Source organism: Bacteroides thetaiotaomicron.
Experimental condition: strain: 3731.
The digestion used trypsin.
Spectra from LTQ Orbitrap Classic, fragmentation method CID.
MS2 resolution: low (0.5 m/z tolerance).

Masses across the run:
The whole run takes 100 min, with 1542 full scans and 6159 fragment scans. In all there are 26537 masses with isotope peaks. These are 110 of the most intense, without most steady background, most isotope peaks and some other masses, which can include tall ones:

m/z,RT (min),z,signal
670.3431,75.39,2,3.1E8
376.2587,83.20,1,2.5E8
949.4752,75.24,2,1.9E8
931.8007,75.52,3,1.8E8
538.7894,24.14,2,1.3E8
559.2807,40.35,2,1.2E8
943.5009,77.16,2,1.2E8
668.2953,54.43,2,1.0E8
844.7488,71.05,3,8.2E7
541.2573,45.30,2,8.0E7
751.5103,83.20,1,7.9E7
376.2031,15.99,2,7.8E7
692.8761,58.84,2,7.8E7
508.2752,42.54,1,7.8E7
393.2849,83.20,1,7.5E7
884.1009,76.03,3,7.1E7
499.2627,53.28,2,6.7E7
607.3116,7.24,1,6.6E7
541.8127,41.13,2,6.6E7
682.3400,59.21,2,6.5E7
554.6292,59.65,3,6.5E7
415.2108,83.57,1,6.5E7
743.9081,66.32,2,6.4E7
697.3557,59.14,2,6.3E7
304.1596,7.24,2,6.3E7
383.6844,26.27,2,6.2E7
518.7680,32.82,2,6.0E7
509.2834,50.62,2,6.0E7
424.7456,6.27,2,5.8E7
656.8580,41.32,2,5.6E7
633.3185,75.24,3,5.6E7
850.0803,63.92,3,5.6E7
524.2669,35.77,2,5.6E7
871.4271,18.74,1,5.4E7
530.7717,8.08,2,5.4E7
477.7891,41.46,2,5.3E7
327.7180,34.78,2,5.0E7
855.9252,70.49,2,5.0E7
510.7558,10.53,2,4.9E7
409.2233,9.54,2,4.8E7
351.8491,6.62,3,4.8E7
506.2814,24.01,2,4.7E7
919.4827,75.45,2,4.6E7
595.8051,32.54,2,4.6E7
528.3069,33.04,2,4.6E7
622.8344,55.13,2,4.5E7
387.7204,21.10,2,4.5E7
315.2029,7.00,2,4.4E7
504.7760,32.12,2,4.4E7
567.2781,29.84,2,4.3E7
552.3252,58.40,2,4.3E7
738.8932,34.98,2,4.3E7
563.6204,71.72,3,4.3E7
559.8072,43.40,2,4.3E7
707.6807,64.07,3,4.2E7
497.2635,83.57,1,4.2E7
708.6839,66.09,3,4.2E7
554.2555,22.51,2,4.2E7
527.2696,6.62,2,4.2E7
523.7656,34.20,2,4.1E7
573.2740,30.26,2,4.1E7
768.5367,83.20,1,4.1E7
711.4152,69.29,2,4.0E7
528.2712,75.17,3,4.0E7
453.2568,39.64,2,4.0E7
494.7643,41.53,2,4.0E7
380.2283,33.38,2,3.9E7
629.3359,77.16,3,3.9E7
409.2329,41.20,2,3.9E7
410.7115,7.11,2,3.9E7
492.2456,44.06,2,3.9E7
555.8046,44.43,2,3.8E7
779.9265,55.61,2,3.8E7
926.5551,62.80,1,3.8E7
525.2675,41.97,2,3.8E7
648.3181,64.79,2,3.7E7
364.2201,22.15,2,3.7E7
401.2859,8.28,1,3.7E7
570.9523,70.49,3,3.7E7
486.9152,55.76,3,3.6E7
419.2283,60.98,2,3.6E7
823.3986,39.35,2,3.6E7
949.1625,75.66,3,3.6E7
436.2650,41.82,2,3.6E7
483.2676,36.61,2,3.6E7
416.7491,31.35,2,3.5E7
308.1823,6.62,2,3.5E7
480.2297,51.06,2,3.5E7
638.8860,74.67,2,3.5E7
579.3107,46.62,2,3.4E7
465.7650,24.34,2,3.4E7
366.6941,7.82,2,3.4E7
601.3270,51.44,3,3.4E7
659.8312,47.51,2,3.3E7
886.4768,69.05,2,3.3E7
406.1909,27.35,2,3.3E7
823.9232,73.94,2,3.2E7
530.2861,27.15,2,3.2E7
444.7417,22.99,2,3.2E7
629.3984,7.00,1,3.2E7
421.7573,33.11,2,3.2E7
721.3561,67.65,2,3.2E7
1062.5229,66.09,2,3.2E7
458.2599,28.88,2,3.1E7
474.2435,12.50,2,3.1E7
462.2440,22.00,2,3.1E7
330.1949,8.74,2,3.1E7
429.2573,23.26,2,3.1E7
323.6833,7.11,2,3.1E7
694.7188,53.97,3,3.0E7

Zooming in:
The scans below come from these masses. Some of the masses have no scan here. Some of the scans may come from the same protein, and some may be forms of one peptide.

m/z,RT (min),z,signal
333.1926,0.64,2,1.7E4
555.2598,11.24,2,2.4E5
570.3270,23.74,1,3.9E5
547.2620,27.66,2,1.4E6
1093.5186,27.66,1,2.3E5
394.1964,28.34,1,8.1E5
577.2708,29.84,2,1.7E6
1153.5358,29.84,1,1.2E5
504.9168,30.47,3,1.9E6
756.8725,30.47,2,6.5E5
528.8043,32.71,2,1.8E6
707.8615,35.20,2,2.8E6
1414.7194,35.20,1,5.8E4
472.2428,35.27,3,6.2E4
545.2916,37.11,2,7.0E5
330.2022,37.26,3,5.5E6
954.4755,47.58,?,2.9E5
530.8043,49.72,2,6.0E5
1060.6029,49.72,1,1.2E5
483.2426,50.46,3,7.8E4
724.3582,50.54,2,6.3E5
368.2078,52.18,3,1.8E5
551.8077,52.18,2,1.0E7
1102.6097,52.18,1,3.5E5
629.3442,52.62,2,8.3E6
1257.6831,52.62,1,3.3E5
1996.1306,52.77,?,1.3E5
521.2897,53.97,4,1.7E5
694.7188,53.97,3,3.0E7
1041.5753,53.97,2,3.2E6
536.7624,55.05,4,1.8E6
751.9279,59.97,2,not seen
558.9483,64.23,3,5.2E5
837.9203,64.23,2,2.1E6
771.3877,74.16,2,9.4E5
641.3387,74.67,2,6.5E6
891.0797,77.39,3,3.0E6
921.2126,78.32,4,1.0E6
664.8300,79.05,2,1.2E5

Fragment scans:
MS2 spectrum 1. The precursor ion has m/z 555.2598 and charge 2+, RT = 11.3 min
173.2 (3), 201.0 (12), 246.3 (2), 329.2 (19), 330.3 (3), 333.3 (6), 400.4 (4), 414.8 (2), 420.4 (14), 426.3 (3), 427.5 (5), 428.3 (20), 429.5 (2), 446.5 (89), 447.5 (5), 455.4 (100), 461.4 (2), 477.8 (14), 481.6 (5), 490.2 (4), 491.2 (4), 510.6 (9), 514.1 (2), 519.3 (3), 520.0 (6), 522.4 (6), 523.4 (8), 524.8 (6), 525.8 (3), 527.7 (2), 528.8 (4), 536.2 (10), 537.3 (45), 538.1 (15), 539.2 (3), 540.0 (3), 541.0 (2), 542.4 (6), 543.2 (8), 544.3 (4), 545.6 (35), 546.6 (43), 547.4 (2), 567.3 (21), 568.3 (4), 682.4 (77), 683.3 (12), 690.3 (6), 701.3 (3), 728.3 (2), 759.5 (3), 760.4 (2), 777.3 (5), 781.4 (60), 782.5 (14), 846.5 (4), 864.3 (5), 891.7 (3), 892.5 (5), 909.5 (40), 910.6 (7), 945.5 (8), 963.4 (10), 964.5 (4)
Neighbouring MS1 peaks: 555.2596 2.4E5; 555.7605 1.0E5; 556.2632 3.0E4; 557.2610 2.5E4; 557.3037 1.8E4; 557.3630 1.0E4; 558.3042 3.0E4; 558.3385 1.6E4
Interpreted peaks: {"y2 +VK": 246.3, "y3 +S": 333.3, "y4 +S": 420.4, "y5 +M[+15.9949]": 567.3, "y6 +D": 682.4, "y7 +V": 781.4, "y8 +Q": 909.5, "y8 2+": 455.4, "b2 +AE": 201.0, "b3 +Q": 329.2, "b4 +V": 428.3, "b5 +D": 543.2, "b6 +M[+15.9949]": 690.3, "b7 +S": 777.3, "b8 +S": 864.3, "b9 +V": 963.4, "y8-NH3": 892.5, "b7-H2O": 759.5, "b8-H2O": 846.5, "b9-H2O": 945.5, "a2": 173.2, "a4": 400.4, "prec-H2O 2+": 546.6, "b4 isotope": 429.5, "y5 isotope": 568.3, "y6 isotope": 683.3, "y7 isotope": 782.5, "y8 isotope": 910.6, "b9 isotope": 964.5}
First choice: AEQVDM[+15.9949]SSVK 0.99
Protein: Uncharacterized protein (ERS852511_05116, A0A174VBJ1)

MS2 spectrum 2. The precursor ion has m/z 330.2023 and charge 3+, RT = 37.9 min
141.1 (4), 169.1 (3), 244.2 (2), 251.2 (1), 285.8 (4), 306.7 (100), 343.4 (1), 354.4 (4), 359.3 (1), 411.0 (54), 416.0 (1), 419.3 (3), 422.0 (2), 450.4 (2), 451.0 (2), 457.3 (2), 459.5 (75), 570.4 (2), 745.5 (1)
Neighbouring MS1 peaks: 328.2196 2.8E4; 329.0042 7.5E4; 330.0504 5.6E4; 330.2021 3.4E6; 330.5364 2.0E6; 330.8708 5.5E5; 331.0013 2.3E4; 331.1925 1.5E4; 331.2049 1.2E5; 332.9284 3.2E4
Interpreted peaks: no assignments
First choice: unassigned

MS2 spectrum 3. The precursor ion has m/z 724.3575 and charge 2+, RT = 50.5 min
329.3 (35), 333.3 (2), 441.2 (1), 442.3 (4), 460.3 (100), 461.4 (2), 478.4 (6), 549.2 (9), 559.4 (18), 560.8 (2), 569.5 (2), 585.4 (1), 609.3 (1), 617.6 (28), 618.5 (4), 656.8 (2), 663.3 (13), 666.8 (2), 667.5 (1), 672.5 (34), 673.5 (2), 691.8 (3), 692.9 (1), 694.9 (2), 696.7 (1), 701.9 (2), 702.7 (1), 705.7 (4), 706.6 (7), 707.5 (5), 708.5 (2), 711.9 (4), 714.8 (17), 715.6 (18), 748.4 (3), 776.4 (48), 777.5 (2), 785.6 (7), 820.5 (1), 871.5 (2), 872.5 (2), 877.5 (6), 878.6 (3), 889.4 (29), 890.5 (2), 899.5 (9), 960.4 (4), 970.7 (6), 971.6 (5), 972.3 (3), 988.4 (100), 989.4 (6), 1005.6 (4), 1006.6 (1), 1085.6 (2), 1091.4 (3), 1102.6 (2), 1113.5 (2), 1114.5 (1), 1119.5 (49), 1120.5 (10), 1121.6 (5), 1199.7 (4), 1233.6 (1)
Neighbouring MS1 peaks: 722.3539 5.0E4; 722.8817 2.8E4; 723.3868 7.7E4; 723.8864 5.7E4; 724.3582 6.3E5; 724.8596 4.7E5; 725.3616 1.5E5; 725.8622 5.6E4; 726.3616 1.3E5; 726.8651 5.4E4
Interpreted peaks: {"y3 +PGR": 329.3, "y4 +M": 460.3, "y5 +V": 559.4, "y6 +L": 672.5, "y7 +I": 785.6, "y8 +N": 899.5, "y9 +A": 970.7, "y10 +D": 1085.6, "b5": 549.2, "b6 +N": 663.3, "b7 +I": 776.4, "b8 +L": 889.4, "b9 +V": 988.4, "b10 +M": 1119.5, "y4-H2O": 442.3, "b8-H2O": 871.5, "b10-NH3": 1102.6, "a7": 748.4, "prec-H2O 2+": 715.6, "y4 isotope": 461.4, "y6 isotope": 673.5, "b7 isotope": 777.5, "b8 isotope": 890.5, "b9 isotope": 989.4, "b10 isotope": 1120.5}
First choice: [-17.0265]-QHNDANILVMPGR 0.99
Protein: Ribose 5-phosphate isomerase B (rpiB, A0AA46UEF5)

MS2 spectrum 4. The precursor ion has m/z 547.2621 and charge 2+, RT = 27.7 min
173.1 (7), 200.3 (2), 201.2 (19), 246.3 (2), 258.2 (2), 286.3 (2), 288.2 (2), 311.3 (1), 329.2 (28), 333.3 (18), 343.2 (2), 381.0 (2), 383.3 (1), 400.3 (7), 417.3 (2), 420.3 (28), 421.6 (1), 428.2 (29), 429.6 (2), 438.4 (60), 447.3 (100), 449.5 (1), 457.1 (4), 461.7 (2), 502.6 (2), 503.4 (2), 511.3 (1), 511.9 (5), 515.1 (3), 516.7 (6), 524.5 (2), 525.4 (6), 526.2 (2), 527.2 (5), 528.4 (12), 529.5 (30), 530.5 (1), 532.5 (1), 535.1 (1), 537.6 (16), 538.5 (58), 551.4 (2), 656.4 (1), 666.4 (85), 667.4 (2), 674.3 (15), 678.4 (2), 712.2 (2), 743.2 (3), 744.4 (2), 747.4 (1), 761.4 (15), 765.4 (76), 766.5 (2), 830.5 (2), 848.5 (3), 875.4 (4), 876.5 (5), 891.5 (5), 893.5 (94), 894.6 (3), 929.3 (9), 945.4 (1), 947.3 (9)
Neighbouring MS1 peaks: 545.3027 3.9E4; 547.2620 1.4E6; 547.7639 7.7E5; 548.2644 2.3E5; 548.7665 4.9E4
Against scan 1, this peptide measures about 16.00 Da lighter. The peaks in common include scan 1's b2, b3, b4, y2, y3 and y4. Moved by the same mass: scan 1's b6 to 674.3, b7 to 761.4, b8 to 848.5, y6 to 666.4, y7 to 765.4.
Interpreted peaks: {"y2 +VK": 246.3, "y3 +S": 333.3, "y4 +S": 420.3, "y6 +DM": 666.4, "y7 +V": 765.4, "y8 +Q": 893.5, "y8 2+": 447.3, "y9 2+ +E": 511.9, "b2 +AE": 201.2, "b3 +Q": 329.2, "b4 +V": 428.2, "b6 +DM": 674.3, "b7 +S": 761.4, "b8 +S": 848.5, "y8-H2O": 875.4, "y8-NH3": 876.5, "y8-H2O 2+": 438.4, "b5-H2O": 525.4, "b8-H2O": 830.5, "b9-H2O": 929.3, "a2": 173.1, "a4": 400.3, "prec-H2O 2+": 538.5, "y6 isotope": 667.4, "y7 isotope": 766.5, "y8 isotope": 894.6}
First choice: AEQVDMSSVK 0.99
Protein: Uncharacterized protein (ERS852511_05116, A0A174VBJ1)

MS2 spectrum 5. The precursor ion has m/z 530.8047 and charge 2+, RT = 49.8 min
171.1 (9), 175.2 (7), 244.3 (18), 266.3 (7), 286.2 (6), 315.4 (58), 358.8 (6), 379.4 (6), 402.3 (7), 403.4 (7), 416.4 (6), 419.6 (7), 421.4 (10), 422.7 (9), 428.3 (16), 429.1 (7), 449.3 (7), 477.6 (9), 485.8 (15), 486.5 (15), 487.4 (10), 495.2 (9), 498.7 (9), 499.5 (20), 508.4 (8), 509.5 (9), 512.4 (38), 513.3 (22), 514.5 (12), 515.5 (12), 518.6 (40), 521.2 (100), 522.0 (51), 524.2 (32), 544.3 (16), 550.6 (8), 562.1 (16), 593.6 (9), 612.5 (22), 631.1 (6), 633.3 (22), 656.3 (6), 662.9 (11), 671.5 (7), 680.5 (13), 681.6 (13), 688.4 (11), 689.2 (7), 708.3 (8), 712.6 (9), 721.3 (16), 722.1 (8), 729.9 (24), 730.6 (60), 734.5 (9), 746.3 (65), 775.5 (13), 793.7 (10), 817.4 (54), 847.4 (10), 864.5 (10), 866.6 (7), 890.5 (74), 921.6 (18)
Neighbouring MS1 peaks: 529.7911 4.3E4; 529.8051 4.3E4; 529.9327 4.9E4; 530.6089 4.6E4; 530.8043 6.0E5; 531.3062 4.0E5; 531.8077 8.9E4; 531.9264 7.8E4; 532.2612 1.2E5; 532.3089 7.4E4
Interpreted peaks: {"y2 +PK": 244.3, "y3 +A": 315.4, "y4 +L": 428.3, "y5 +A": 499.5, "y6 +I": 612.5, "y7 +Y": 775.5, "y8 +D": 890.5, "y9 2+ +V": 495.2, "b2 +AV": 171.1, "b3 +D": 286.2, "b4 +Y": 449.3, "b5 +I": 562.1, "b6 +A": 633.3, "b7 +L": 746.3, "b8 +A": 817.4, "b5-H2O": 544.3}
First choice: AVDYIALAPK 0.99
Protein: Tetratricopeptide repeat protein (GAO51_05785, A0A6I0PF42)

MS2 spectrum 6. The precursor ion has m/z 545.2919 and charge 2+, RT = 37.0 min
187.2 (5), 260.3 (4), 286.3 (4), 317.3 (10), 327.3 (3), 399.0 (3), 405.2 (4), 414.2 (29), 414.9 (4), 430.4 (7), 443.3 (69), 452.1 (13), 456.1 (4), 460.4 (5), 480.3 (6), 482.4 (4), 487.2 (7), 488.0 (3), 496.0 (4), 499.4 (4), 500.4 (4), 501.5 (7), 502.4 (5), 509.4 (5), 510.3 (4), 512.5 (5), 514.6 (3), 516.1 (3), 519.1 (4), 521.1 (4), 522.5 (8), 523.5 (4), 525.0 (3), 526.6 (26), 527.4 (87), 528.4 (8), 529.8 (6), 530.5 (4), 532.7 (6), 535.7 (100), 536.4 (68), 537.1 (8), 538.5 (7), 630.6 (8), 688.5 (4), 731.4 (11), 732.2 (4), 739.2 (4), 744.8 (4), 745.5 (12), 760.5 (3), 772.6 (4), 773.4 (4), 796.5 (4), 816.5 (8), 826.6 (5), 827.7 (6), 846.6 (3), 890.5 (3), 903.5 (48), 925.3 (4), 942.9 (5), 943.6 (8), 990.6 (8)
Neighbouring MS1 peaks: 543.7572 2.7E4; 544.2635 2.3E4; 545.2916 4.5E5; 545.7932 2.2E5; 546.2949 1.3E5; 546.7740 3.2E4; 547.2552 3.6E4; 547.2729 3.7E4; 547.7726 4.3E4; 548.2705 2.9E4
Interpreted peaks: {"y2 +IK": 260.3, "y3 +G": 317.3, "y4 +L": 430.4, "y5 +A": 501.5, "y6 +E": 630.6, "y7 +D": 745.5, "y8 +A": 816.5, "y9 +S": 903.5, "y10 +S": 990.6, "b2 +VS": 187.2, "b5 +SAD": 460.4, "b8 +EAL": 773.4, "b10 +GI": 943.6, "y9-H2O 2+": 443.3, "b4-H2O": 327.3, "prec-H2O 2+": 536.4}
First choice: VSSADEALGIK 0.99
Protein: Tetratricopeptide repeat protein (GAO51_05785, A0A6I0PF42)

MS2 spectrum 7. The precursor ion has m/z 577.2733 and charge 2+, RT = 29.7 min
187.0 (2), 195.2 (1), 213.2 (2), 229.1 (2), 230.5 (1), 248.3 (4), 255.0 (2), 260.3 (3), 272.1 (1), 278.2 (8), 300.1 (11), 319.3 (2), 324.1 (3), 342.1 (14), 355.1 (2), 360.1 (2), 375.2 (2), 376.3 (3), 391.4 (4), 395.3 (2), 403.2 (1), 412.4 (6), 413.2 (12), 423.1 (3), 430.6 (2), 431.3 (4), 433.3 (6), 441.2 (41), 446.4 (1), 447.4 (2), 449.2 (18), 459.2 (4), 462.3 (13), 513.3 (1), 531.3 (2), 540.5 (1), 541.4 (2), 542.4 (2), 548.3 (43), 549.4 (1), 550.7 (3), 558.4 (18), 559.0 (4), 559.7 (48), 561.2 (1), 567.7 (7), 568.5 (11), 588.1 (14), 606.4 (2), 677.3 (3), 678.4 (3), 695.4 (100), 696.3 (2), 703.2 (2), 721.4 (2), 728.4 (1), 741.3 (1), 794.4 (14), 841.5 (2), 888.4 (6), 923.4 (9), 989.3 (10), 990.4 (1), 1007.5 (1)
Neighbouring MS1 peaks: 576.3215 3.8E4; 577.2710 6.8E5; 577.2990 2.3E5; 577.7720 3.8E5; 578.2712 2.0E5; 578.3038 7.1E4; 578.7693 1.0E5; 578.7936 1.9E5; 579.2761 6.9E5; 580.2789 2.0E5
Interpreted peaks: {"y2 +TK": 248.3, "y4 +NA": 433.3, "y5 +D": 548.3, "y6 +F": 695.4, "y7 +V": 794.4, "y8 +E": 923.4, "y8 2+": 462.3, "b3 +ETE": 360.1, "b4 +V": 459.2, "b6 +FD": 721.4, "y6-H2O": 677.3, "b3-H2O": 342.1, "b4-H2O": 441.2, "b5-H2O": 588.1, "b8-H2O": 888.4, "b9-H2O": 989.3, "a4": 431.3, "prec-H2O 2+": 568.5, "y5 isotope": 549.4, "y6 isotope": 696.3}
First choice: ETEVFDNATK 0.99
Protein: Uncharacterized protein (ERS852511_05116, A0A174VBJ1)

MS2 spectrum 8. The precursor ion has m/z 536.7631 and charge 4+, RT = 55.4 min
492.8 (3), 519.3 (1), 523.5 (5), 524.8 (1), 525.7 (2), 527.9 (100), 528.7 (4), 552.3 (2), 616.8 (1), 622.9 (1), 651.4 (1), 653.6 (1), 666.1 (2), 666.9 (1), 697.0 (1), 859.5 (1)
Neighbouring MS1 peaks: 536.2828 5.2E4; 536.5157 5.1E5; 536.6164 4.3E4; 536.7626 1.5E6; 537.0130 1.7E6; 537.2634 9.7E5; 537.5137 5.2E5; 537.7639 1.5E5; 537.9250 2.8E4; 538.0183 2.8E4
Interpreted peaks: {"y4": 552.3}
First choice: LFVHHIEGAEN[+0.9840]GSTVEFEK 0.60
Protein: Large ribosomal subunit protein bL21 (rplU, Q89ZR2), if the peptide is right

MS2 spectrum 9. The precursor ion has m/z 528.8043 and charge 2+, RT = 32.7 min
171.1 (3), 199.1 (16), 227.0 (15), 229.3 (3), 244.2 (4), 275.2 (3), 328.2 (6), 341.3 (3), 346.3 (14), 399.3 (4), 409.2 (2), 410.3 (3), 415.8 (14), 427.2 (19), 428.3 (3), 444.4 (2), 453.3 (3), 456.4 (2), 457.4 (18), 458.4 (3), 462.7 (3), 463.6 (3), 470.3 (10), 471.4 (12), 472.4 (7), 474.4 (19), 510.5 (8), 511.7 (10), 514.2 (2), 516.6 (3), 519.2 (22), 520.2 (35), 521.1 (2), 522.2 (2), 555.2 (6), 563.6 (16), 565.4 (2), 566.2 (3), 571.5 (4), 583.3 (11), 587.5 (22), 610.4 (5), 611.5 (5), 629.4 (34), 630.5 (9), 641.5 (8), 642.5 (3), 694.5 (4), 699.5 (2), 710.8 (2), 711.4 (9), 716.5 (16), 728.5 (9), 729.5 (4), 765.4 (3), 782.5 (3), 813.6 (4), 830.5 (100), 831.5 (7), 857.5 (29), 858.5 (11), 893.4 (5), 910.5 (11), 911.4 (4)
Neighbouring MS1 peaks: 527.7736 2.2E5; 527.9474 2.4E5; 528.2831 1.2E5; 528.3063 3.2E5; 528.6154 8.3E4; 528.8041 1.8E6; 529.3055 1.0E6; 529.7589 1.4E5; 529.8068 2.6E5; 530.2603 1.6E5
Interpreted peaks: {"y2 +QK": 275.2, "y3 +A": 346.3, "y4 +Q": 474.4, "y5 +I": 587.5, "y6 +E": 716.5, "y7 +N": 830.5, "y7 2+": 415.8, "b3 +LLN": 341.3, "b4 +E": 470.3, "b5 +I": 583.3, "b6 +Q": 711.4, "b7 +A": 782.5, "b8 +Q": 910.5, "y3-H2O": 328.2, "b4-NH3": 453.3, "b5-H2O": 565.4, "b6-NH3": 694.5, "b7-NH3": 765.4, "a2": 199.1, "prec-H2O 2+": 520.2, "y7 isotope": 831.5, "b8 isotope": 911.4}
First choice: LLNEIQAQK 0.99
Protein: Uncharacterized protein (ERS852511_03000, A0A174QN85)

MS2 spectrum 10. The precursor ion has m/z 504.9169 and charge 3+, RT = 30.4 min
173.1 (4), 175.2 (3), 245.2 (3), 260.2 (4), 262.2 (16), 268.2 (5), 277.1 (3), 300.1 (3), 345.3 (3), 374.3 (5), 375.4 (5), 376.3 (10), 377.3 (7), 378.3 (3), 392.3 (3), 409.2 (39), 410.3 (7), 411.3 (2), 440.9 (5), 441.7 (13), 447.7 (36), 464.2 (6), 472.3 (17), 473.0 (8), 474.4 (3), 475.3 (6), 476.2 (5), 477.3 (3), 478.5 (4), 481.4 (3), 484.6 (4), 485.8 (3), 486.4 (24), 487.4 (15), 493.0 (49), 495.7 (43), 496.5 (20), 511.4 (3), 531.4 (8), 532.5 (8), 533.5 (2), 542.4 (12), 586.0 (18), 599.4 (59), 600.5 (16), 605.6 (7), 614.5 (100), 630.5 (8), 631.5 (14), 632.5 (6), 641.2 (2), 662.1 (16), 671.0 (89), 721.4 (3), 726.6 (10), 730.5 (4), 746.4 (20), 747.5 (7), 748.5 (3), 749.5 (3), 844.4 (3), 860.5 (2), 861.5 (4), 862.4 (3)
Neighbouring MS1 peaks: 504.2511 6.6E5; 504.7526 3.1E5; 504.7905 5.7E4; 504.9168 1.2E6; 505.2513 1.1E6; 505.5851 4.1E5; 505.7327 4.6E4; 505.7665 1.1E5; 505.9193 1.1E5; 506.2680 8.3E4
Interpreted peaks: {"y1 +R": 175.2, "y8 2+": 464.2, "y9 2+ +G": 493.0, "y10 2+ +V": 542.4, "y11 2+ +S": 586.0, "y12 2+ +G": 614.5, "y13 2+ +I": 671.0, "y13 3+": 447.7, "y14 2+ +T": 721.4, "b2 +AT": 173.1, "b3-H2O": 268.2}
First choice: ATIGSVGNSDHGLER 0.99
Protein: Large ribosomal subunit protein uL2 (rplB, Q8A479)

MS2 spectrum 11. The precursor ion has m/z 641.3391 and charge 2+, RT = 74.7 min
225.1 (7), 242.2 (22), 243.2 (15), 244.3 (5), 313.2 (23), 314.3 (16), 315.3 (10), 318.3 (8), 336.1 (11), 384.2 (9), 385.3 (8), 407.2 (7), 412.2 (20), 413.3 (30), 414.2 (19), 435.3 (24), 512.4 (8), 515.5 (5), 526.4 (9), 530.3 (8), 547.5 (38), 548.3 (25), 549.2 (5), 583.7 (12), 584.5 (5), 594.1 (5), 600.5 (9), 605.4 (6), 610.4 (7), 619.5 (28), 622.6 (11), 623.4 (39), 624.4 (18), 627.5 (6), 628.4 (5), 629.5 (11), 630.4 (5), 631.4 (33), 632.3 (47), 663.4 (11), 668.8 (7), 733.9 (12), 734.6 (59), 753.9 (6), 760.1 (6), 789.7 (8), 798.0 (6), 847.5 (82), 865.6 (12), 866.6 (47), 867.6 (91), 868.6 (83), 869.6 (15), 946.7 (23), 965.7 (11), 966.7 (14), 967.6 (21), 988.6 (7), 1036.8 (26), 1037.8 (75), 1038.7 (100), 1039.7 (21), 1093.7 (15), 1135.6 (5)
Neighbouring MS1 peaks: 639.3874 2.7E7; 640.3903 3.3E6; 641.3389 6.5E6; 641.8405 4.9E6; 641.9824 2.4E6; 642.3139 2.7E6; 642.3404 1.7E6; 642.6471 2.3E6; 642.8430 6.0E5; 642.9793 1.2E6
Interpreted peaks: {"y5": 619.5, "y6 +D": 734.6, "y7 +L": 847.5, "y8 +V": 946.7, "y9 +F": 1093.7, "y9 2+": 547.5, "b3 +STF": 336.1, "b4 +V": 435.3, "b6 +LD": 663.4, "b9 +PDL": 988.6, "b10 +F": 1135.6, "b3-H2O": 318.3, "b5-H2O": 530.3, "prec-H2O 2+": 632.3}
First choice: STFVLDPDLFK 0.99
Protein: Type II toxin-antitoxin system RelE/ParE family toxin (GAN91_28035, A0A6I0MLL3)

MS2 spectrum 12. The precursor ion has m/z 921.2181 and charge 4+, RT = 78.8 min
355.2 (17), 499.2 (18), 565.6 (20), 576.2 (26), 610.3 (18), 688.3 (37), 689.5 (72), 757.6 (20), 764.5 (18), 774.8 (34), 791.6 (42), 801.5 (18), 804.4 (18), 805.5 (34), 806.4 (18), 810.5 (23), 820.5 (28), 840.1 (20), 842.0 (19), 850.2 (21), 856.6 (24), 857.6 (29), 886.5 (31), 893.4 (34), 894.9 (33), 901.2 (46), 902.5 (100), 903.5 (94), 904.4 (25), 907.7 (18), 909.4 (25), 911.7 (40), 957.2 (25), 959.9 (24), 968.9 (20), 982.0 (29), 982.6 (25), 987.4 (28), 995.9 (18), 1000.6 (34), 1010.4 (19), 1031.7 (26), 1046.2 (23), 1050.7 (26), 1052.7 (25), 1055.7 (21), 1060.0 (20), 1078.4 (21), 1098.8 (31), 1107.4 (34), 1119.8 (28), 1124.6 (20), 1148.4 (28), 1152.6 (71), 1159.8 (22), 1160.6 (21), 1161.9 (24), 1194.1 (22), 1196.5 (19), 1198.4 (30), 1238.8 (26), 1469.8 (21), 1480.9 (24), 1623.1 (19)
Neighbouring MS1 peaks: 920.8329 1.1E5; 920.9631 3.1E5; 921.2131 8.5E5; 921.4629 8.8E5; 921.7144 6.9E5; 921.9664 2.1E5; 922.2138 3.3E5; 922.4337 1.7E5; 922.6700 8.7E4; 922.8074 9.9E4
Interpreted peaks: no assignments
First choice: not identified

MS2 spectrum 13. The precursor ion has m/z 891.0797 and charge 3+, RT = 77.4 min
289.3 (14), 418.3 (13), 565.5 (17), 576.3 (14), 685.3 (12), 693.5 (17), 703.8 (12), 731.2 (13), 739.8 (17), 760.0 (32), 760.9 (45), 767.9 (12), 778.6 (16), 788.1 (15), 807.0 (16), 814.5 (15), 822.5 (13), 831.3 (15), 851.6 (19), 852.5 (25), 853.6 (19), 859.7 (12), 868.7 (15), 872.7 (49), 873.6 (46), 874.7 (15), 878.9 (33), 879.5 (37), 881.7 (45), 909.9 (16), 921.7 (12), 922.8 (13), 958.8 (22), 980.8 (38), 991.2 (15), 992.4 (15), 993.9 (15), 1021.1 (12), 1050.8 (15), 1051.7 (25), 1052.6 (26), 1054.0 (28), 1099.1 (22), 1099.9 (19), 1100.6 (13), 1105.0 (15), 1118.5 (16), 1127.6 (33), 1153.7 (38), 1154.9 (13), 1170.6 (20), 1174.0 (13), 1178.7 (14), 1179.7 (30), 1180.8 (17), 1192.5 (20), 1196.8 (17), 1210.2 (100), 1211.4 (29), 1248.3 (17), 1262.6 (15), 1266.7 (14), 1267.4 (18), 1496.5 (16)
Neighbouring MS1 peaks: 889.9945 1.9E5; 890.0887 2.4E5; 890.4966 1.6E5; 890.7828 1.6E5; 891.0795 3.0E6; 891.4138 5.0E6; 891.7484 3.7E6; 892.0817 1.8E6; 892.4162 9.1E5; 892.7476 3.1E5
Interpreted peaks: {"y3 +GGR": 289.3, "y4 +E": 418.3, "y6 +QF": 693.5, "y13 2+": 760.0, "y22 2+": 1262.6, "b11": 1266.7, "b13 +TE": 1496.5, "b14 2+ +F": 822.5, "b18 2+": 1054.0, "b19 2+ +F": 1127.6, "b20 2+ +E": 1192.5, "b13-H2O 2+": 739.8, "b17-H2O 2+": 980.8, "b19-H2O 2+": 1118.5, "b10 or y20-H2O 2+": 1153.7}
First choice: FISTEEADM[+15.9949]ILTEFFSTQFEGGR 0.90
Protein: Ribose 5-phosphate isomerase B (rpiB, A0AA46UEF5)

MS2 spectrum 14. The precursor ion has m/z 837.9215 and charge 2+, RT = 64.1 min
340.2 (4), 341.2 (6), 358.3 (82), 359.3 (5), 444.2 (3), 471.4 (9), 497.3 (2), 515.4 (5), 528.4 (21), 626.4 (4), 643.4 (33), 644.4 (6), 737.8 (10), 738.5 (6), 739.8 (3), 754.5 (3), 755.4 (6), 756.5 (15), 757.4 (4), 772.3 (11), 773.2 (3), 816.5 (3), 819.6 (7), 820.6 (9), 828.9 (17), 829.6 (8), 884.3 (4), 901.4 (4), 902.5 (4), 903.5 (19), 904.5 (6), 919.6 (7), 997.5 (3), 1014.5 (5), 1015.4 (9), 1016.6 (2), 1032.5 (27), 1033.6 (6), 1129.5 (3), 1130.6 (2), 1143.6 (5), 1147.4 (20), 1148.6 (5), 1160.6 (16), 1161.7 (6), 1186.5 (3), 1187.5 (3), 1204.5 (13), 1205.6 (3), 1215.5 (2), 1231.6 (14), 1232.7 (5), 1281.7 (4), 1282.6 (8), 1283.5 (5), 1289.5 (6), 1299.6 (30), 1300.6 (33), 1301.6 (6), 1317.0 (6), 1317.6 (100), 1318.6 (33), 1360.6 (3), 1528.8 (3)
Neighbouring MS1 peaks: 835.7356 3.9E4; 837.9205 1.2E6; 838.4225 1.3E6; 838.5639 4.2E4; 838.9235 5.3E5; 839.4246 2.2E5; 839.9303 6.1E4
Interpreted peaks: {"y3 +PNK": 358.3, "y4 +L": 471.4, "y5 +G": 528.4, "y7 +LD": 756.5, "y8 +F": 903.5, "y10 +QE": 1160.6, "y11 +A": 1231.6, "y12 +E": 1360.6, "y13 2+ +N": 737.8, "b4": 444.2, "b5 +A": 515.4, "b7 +QE": 772.3, "b8 +F": 919.6, "b10 +LD": 1147.4, "b11 +G": 1204.5, "b12 +L": 1317.6, "b14 +PN": 1528.8, "y3-H2O": 340.2, "y3-NH3": 341.2, "y7-H2O": 738.5, "y10-NH3": 1143.6, "b5-H2O": 497.3, "b7-H2O": 754.5, "b7-NH3": 755.4, "b8-H2O": 901.4, "b10-H2O": 1129.5, "b11-H2O": 1186.5, "b12-H2O": 1299.6, "b12-NH3": 1300.6, "y6 or b6": 643.4, "b9-NH3 or y9-NH3": 1015.4, "y9 or b9": 1032.5, "prec-H2O 2+": 828.9, "y3 isotope": 359.3, "y7 isotope": 757.4, "b7 isotope": 773.2, "y8 isotope": 904.5, "b10 isotope": 1148.6, "y10 isotope": 1161.7, "b11 isotope": 1205.6, "y11 isotope": 1232.7, "b12-NH3 isotope": 1301.6, "b12 isotope": 1318.6}
First choice: LSNEAQEFLDGLPNK 0.99
Protein: Type II toxin-antitoxin system RelE/ParE family toxin (GAN91_28035, A0A6I0MLL3)

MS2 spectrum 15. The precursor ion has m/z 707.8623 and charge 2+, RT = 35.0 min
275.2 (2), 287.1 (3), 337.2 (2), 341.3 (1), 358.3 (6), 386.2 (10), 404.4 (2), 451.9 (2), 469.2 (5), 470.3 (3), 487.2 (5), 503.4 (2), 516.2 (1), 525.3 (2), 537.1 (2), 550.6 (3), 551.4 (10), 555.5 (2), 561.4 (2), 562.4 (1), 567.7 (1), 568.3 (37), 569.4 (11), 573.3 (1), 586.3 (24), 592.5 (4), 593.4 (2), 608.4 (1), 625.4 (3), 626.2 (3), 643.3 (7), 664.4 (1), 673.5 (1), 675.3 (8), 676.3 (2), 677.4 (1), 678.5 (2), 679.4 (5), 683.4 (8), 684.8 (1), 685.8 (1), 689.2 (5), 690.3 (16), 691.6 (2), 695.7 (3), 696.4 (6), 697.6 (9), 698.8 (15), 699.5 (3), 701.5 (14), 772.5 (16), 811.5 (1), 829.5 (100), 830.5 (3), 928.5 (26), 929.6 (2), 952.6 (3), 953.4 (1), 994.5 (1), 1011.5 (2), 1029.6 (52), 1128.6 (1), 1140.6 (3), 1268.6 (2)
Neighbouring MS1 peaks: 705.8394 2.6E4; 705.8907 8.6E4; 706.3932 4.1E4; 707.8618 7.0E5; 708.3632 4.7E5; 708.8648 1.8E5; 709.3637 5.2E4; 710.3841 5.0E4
Interpreted peaks: {"y3 +GAK": 275.2, "y4 +E": 404.4, "y7 +PTV": 701.5, "y8 +A": 772.5, "y9 +G": 829.5, "y10 +V": 928.5, "y11 +T": 1029.6, "b3 +DGN": 287.1, "b4 +V": 386.2, "b5 +T": 487.2, "b6 +V": 586.3, "b7 +G": 643.3, "b11": 1011.5, "b12 +E": 1140.6, "b14 +GA": 1268.6, "y7-H2O": 683.4, "b5-H2O": 469.2, "b6-H2O": 568.3, "b7-H2O": 625.4, "b8-H2O": 696.4, "a4": 358.3, "prec-H2O 2+": 698.8, "b6-H2O isotope": 569.4, "y9 isotope": 830.5, "y10 isotope": 929.6}
First choice: DGNVTVGAPTVEGAK 0.99
Protein: Large ribosomal subunit protein bL21 (rplU, Q89ZR2)

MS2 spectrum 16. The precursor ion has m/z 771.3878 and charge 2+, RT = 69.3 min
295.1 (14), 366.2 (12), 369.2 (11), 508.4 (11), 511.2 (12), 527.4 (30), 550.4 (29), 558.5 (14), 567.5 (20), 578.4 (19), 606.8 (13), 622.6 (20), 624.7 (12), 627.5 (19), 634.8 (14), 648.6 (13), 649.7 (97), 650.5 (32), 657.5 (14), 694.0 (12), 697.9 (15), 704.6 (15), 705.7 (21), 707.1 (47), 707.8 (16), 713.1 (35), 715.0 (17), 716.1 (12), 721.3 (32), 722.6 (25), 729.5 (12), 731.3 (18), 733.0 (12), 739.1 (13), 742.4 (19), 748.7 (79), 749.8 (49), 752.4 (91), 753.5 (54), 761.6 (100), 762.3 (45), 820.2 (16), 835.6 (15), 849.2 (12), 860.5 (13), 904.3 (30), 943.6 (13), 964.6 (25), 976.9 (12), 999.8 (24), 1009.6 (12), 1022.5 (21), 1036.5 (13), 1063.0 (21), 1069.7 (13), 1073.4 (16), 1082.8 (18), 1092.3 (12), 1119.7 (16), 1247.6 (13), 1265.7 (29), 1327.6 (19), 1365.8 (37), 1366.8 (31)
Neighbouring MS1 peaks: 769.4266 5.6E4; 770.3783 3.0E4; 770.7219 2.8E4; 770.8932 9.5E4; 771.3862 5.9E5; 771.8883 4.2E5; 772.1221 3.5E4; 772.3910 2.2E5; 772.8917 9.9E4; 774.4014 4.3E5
Interpreted peaks: {"y4": 550.4, "y6 +N[+0.9840]G": 722.6, "y7 +I": 835.6, "y8 +E": 964.6, "y11 +AIV": 1247.6, "y11 2+": 624.7, "b2 +MY": 295.1, "b3 +A": 366.2, "b5 +IV": 578.4, "prec-H2O 2+": 762.3}
First choice: MYAIVEIN[+0.9840]GQQFK 0.45
Protein: Large ribosomal subunit protein bL21 (rplU, Q89ZR2), if the peptide is right

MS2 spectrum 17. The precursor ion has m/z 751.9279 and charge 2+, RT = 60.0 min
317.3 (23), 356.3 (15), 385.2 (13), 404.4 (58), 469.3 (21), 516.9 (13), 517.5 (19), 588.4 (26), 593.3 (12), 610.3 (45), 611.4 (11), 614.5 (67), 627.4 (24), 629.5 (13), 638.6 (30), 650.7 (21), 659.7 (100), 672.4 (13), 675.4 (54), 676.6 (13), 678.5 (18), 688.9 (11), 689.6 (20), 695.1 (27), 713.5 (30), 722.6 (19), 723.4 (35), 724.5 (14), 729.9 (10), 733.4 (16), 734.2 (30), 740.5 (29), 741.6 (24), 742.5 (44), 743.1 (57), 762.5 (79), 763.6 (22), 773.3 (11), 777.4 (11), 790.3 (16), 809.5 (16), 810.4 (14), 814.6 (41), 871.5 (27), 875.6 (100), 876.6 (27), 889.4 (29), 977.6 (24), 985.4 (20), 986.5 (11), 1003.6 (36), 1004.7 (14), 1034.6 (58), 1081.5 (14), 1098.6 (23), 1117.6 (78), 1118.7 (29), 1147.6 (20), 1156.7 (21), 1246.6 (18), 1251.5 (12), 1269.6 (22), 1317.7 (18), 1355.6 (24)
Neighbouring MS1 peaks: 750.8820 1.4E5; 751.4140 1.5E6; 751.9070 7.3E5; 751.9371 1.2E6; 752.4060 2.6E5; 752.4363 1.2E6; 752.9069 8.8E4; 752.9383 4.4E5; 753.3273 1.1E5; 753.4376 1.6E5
Interpreted peaks: {"y6": 614.5, "y7 +V": 713.5, "y8 +T": 814.6, "y9 +Y": 977.6, "y10 +G": 1034.6, "y11 +L": 1147.6, "y12 2+ +Q": 638.6, "y13 2+ +I": 695.1, "b3 +NIQ": 356.3, "b4 +L": 469.3, "b7 +GYT": 790.3, "b8 +V": 889.4, "b11 +PAV": 1156.7, "b6-NH3": 672.4, "b8-H2O": 871.5, "prec-H2O 2+": 743.1}
First choice: NIQLGYTVPAVISK 0.99
Protein: TonB-dependent receptor (DW011_16295, A0A415LY71)

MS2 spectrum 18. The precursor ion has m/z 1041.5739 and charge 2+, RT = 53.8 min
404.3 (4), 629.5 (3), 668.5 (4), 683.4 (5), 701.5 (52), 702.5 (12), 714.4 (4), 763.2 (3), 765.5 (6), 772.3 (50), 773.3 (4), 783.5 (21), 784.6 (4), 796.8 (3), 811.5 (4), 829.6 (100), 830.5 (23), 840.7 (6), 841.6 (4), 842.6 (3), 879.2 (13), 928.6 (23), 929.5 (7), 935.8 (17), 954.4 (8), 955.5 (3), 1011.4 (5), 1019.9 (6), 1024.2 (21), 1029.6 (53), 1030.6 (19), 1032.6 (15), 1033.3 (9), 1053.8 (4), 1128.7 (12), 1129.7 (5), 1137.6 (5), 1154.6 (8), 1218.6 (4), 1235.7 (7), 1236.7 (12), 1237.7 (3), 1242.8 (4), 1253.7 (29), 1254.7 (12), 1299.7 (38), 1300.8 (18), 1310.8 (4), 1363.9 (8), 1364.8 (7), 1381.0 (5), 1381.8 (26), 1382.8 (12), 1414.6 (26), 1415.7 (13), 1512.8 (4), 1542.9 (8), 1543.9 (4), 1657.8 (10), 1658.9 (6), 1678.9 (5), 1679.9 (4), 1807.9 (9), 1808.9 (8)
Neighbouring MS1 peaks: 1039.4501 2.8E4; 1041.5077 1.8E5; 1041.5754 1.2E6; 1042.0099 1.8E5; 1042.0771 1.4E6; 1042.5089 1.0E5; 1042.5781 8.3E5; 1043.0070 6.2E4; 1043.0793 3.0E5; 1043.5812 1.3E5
Compared with scan 15, this peptide measures about 667.42 Da heavier. Recurring here: scan 15's y4, y7, y10 and y11. Shifted by that mass: that scan's b3 to 954.4 (b9 here), b4 to 1053.8 (b10 here), b5 to 1154.6 (b11 here), b6 to 1253.7 (b12 here), b7 to 1310.8 (b13 here).
Interpreted peaks: {"y4": 404.3, "y7 +PTV": 701.5, "y10 +VGA": 928.6, "y11 +T": 1029.6, "y12 +V": 1128.7, "y13 +N": 1242.8, "y14 +G": 1299.7, "y15 +D": 1414.6, "y16 +K": 1542.9, "y17 +D": 1657.8, "y18 2+ +V": 879.2, "y19 2+ +L": 935.8, "b6": 668.5, "b7 +D": 783.5, "b9 +GN": 954.4, "b10 +V": 1053.8, "b11 +T": 1154.6, "b12 +V": 1253.7, "b13 +G": 1310.8, "b14 +A": 1381.8, "b17 +PTV": 1678.9, "b18 +E": 1807.9, "y7-H2O": 683.4, "y9-H2O": 811.5, "b7-H2O": 765.5, "b11-NH3": 1137.6, "b12-H2O": 1235.7, "b12-NH3": 1236.7, "b14-H2O": 1363.9, "y16 2+ or y8": 772.3, "y9 or y17 2+": 829.6, "prec-H2O 2+": 1032.6, "y7 isotope": 702.5, "b7 isotope": 784.6, "y10 isotope": 929.5, "b9 isotope": 955.5, "y11 isotope": 1030.6, "y12 isotope": 1129.7, "b12-NH3 isotope": 1237.7, "b12 isotope": 1254.7, "y14 isotope": 1300.8, "b14 isotope": 1382.8, "y15 isotope": 1415.7, "y16 isotope": 1543.9, "y17 isotope": 1658.9, "b17 isotope": 1679.9, "b18 isotope": 1808.9}
First choice: VLLVDKDGNVTVGAPTVEGAK 0.99
Protein: Large ribosomal subunit protein bL21 (rplU, Q89ZR2)

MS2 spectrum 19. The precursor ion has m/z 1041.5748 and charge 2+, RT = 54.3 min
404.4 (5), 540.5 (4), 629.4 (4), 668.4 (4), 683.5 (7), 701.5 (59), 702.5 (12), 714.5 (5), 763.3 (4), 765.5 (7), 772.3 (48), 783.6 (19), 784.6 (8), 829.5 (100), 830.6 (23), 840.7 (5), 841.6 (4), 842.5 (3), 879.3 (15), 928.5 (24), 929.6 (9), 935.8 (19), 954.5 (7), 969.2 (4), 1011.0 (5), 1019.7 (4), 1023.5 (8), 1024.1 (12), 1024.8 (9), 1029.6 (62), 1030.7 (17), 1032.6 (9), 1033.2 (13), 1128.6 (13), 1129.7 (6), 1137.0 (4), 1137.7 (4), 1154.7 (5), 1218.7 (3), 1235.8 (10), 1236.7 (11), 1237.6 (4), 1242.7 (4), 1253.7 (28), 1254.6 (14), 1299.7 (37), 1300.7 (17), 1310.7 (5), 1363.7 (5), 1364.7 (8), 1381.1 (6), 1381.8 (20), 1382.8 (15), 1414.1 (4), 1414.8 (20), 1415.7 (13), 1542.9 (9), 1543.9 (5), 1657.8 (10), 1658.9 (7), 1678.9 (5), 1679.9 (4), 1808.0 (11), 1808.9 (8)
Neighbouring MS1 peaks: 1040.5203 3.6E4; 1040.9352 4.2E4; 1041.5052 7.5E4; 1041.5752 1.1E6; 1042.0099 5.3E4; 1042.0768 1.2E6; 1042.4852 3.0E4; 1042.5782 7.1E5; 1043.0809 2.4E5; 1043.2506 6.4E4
Same precursor as scan 18. Recurring here: scan 18's y12, y13, y14, y15, y16, y17, y18 2+ and y19 2+.
Interpreted peaks: {"y4": 404.4, "y7 +PTV": 701.5, "y9 +GA": 829.5, "y10 +V": 928.5, "y11 +T": 1029.6, "y12 +V": 1128.6, "y13 +N": 1242.7, "y14 +G": 1299.7, "y15 +D": 1414.8, "y16 +K": 1542.9, "y17 +D": 1657.8, "y18 2+ +V": 879.3, "y19 2+ +L": 935.8, "b5": 540.5, "b6 +K": 668.4, "b7 +D": 783.6, "b8 +G": 840.7, "b9 +N": 954.5, "b11 +VT": 1154.7, "b12 +V": 1253.7, "b13 +G": 1310.7, "b14 +A": 1381.8, "b17 +PTV": 1678.9, "b18 +E": 1808.0, "y7-H2O": 683.5, "b7-H2O": 765.5, "b12-H2O": 1235.8, "b12-NH3": 1236.7, "b14-H2O": 1363.7, "b14-NH3": 1364.7, "y16 2+ or y8": 772.3, "prec-H2O 2+": 1032.6, "y7 isotope": 702.5, "b7 isotope": 784.6, "y9 isotope": 830.6, "y10 isotope": 929.6, "y11 isotope": 1030.7, "y12 isotope": 1129.7, "b12-NH3 isotope": 1237.6, "b12 isotope": 1254.6, "y14 isotope": 1300.7, "b14 isotope": 1382.8, "y15 isotope": 1415.7, "y16 isotope": 1543.9, "y17 isotope": 1658.9, "b17 isotope": 1679.9, "b18 isotope": 1808.9}
First choice: VLLVDKDGNVTVGAPTVEGAK 0.99
Protein: Large ribosomal subunit protein bL21 (rplU, Q89ZR2)

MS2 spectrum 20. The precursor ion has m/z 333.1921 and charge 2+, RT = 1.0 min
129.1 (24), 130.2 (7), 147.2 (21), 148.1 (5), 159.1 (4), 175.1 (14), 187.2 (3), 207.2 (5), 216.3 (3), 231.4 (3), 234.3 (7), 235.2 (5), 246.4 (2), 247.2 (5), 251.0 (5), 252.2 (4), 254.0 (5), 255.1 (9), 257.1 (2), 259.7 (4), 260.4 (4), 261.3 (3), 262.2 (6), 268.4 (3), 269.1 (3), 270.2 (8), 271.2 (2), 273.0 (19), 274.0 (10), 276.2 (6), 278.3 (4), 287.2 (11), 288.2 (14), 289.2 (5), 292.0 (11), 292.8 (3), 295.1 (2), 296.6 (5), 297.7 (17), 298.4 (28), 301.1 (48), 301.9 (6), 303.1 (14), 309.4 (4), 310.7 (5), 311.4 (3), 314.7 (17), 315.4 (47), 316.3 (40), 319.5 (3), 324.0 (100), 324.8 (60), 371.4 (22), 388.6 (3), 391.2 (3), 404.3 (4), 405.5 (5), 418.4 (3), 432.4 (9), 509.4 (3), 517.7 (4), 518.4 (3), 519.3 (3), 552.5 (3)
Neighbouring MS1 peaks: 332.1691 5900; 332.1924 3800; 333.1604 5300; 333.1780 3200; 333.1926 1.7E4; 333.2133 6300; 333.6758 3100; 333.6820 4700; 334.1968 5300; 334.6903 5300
Interpreted peaks: no assignments
First choice: no reliable match

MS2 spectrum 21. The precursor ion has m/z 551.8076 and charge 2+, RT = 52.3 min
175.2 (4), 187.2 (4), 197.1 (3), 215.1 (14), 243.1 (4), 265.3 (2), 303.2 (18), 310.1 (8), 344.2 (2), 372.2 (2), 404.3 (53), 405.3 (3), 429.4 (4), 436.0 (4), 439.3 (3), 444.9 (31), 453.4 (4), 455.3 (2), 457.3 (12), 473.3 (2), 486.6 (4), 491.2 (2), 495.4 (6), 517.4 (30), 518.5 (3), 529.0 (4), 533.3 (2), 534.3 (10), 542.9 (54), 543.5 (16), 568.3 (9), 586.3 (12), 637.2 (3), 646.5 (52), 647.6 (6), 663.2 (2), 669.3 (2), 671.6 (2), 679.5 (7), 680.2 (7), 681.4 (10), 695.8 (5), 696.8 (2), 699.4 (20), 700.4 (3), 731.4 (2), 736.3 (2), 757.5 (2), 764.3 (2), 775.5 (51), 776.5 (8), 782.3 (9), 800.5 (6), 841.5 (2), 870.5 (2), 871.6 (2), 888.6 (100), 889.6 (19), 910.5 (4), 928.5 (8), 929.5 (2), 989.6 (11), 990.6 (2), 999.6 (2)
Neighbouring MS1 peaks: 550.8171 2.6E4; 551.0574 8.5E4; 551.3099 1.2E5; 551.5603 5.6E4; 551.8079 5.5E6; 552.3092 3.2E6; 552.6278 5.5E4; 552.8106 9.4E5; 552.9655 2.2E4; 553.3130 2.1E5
Interpreted peaks: {"y1 +R": 175.2, "y2 +Q": 303.2, "y3 +T": 404.3, "y4 +I": 517.4, "y5 +E": 646.5, "y6 +E": 775.5, "y7 +L": 888.6, "y7 2+": 444.9, "y8 +T": 989.6, "y8 2+": 495.4, "b2 +IT": 215.1, "b4 +LE": 457.3, "b5 +E": 586.3, "b6 +I": 699.4, "b7 +T": 800.5, "b8 +Q": 928.5, "y6-H2O": 757.5, "y7-NH3": 871.6, "b2-H2O": 197.1, "b3-H2O": 310.1, "b4-H2O": 439.3, "b5-H2O": 568.3, "b6-H2O": 681.4, "b7-H2O": 782.3, "b8-H2O": 910.5, "a2": 187.2, "a4": 429.4, "prec-H2O 2+": 542.9, "y3 isotope": 405.3, "y4 isotope": 518.5, "y5 isotope": 647.6, "b6 isotope": 700.4, "y6 isotope": 776.5, "y7 isotope": 889.6, "b8 isotope": 929.5, "y8 isotope": 990.6}
First choice: ITLEEITQR 0.99
Protein: Uncharacterized protein (ERS852511_03000, A0A174QN85)

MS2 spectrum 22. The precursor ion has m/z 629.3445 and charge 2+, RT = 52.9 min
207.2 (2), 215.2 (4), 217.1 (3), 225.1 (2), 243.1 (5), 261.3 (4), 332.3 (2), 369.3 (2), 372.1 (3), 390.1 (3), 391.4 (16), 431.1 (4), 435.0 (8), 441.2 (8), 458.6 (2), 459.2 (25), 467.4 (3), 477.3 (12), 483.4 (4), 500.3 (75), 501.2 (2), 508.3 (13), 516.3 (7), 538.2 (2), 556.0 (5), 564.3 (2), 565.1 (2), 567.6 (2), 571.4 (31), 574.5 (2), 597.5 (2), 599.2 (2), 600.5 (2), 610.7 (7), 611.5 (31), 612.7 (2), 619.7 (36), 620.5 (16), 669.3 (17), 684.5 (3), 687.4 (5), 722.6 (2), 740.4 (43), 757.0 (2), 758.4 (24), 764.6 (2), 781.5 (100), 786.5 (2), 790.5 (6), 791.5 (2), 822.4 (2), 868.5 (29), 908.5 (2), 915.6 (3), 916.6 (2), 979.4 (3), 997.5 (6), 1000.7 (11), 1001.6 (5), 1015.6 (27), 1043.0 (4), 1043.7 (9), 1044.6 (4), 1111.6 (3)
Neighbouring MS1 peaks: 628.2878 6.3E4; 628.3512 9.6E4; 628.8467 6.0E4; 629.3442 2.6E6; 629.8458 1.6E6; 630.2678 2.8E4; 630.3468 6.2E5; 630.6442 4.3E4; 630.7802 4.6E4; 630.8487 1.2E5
Interpreted peaks: {"y2 +NK": 261.3, "y3 +A": 332.3, "y5 +PA": 500.3, "y6 +A": 571.4, "y7 +L": 684.5, "y8 +P": 781.5, "y8 2+": 391.4, "y9 +S": 868.5, "y9 2+": 435.0, "y10 +F": 1015.6, "y10 2+": 508.3, "b3 +EIF": 390.1, "b4 +S": 477.3, "b6 +PL": 687.4, "b7 +A": 758.4, "b3-H2O": 372.1, "b4-H2O": 459.2, "b6-H2O": 669.3, "b7-H2O": 740.4, "a2": 215.2, "y5 isotope": 501.2}
First choice: EIFSPLAPAANK 0.99
Protein: Uncharacterized protein (ERS852511_03000, A0A174QN85)

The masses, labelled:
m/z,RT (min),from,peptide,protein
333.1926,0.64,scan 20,unknown,-
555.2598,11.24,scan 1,AEQVDM[+15.9949]SSVK,Uncharacterized protein (A0A174VBJ1)
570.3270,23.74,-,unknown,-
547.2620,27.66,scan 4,AEQVDMSSVK,Uncharacterized protein (A0A174VBJ1)
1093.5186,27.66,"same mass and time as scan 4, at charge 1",AEQVDMSSVK,Uncharacterized protein (A0A174VBJ1)
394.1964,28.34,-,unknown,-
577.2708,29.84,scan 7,ETEVFDNATK,Uncharacterized protein (A0A174VBJ1)
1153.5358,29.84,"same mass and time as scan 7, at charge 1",ETEVFDNATK,Uncharacterized protein (A0A174VBJ1)
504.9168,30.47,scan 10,ATIGSVGNSDHGLER,rplB
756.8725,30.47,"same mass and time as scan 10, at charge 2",ATIGSVGNSDHGLER,rplB
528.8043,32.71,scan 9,LLNEIQAQK,Uncharacterized protein (A0A174QN85)
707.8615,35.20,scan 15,DGNVTVGAPTVEGAK,rplU
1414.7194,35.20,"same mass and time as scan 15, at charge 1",DGNVTVGAPTVEGAK,rplU
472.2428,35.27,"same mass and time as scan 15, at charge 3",DGNVTVGAPTVEGAK,rplU
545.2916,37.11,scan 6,VSSADEALGIK,Tetratricopeptide repeat protein (A0A6I0PF42)
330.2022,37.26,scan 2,unknown,-
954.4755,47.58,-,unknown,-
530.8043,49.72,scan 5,AVDYIALAPK,Tetratricopeptide repeat protein (A0A6I0PF42)
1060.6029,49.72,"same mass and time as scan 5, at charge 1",AVDYIALAPK,Tetratricopeptide repeat protein (A0A6I0PF42)
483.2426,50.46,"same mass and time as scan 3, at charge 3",[-17.0265]-QHNDANILVMPGR,rpiB
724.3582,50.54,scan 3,[-17.0265]-QHNDANILVMPGR,rpiB
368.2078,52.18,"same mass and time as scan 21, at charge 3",ITLEEITQR,Uncharacterized protein (A0A174QN85)
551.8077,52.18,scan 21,ITLEEITQR,Uncharacterized protein (A0A174QN85)
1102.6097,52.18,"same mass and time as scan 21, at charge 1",ITLEEITQR,Uncharacterized protein (A0A174QN85)
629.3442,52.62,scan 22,EIFSPLAPAANK,Uncharacterized protein (A0A174QN85)
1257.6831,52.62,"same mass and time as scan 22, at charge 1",EIFSPLAPAANK,Uncharacterized protein (A0A174QN85)
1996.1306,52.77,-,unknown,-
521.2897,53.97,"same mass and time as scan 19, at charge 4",VLLVDKDGNVTVGAPTVEGAK,rplU
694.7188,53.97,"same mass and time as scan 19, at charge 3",VLLVDKDGNVTVGAPTVEGAK,rplU
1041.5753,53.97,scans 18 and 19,VLLVDKDGNVTVGAPTVEGAK,rplU
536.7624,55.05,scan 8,LFVHHIEGAEN[+0.9840]GSTVEFEK (uncertain),"rplU, if the peptide is right"
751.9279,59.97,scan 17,NIQLGYTVPAVISK,TonB-dependent receptor (A0A415LY71)
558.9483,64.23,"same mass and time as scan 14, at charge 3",LSNEAQEFLDGLPNK,Type II toxin-antitoxin system RelE/ParE family toxin (A0A6I0MLL3)
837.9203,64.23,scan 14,LSNEAQEFLDGLPNK,Type II toxin-antitoxin system RelE/ParE family toxin (A0A6I0MLL3)
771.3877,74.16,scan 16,MYAIVEIN[+0.9840]GQQFK (only a guess),"rplU, if the peptide is right"
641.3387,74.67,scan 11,STFVLDPDLFK,Type II toxin-antitoxin system RelE/ParE family toxin (A0A6I0MLL3)
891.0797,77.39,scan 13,FISTEEADM[+15.9949]ILTEFFSTQFEGGR,rpiB
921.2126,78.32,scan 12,unknown,-
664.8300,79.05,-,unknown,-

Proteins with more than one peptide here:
- Scans 1, 4 and 7: 2 peptides of Uncharacterized protein (ERS852511_05116, A0A174VBJ1). These scans cover residues 18-27 and 145-154 of its 161 residues.
- Scans 3 and 13: 2 peptides of Ribose 5-phosphate isomerase B (rpiB, A0AA46UEF5). These scans cover residues 98-133 of its 144 residues.
- Scans 5 and 6: 2 peptides of Tetratricopeptide repeat protein (GAO51_05785, A0A6I0PF42). These scans cover residues 115-135 of its 441 residues.
- Scans 9, 21 and 22: 3 peptides of Uncharacterized protein (ERS852511_03000, A0A174QN85). These scans cover residues 9-17, 21-29 and 38-49 of its 85 residues.
- Scans 11 and 14: 2 peptides of Type II toxin-antitoxin system RelE/ParE family toxin (GAN91_28035, A0A6I0MLL3). These scans cover residues 11-25 and 37-47 of its 115 residues.
- Scans 15, 18 and 19: 2 peptides of Large ribosomal subunit protein bL21 (rplU, Q89ZR2). These scans cover residues 39-59 of its 105 residues. Scans 8 and 16 may belong here too.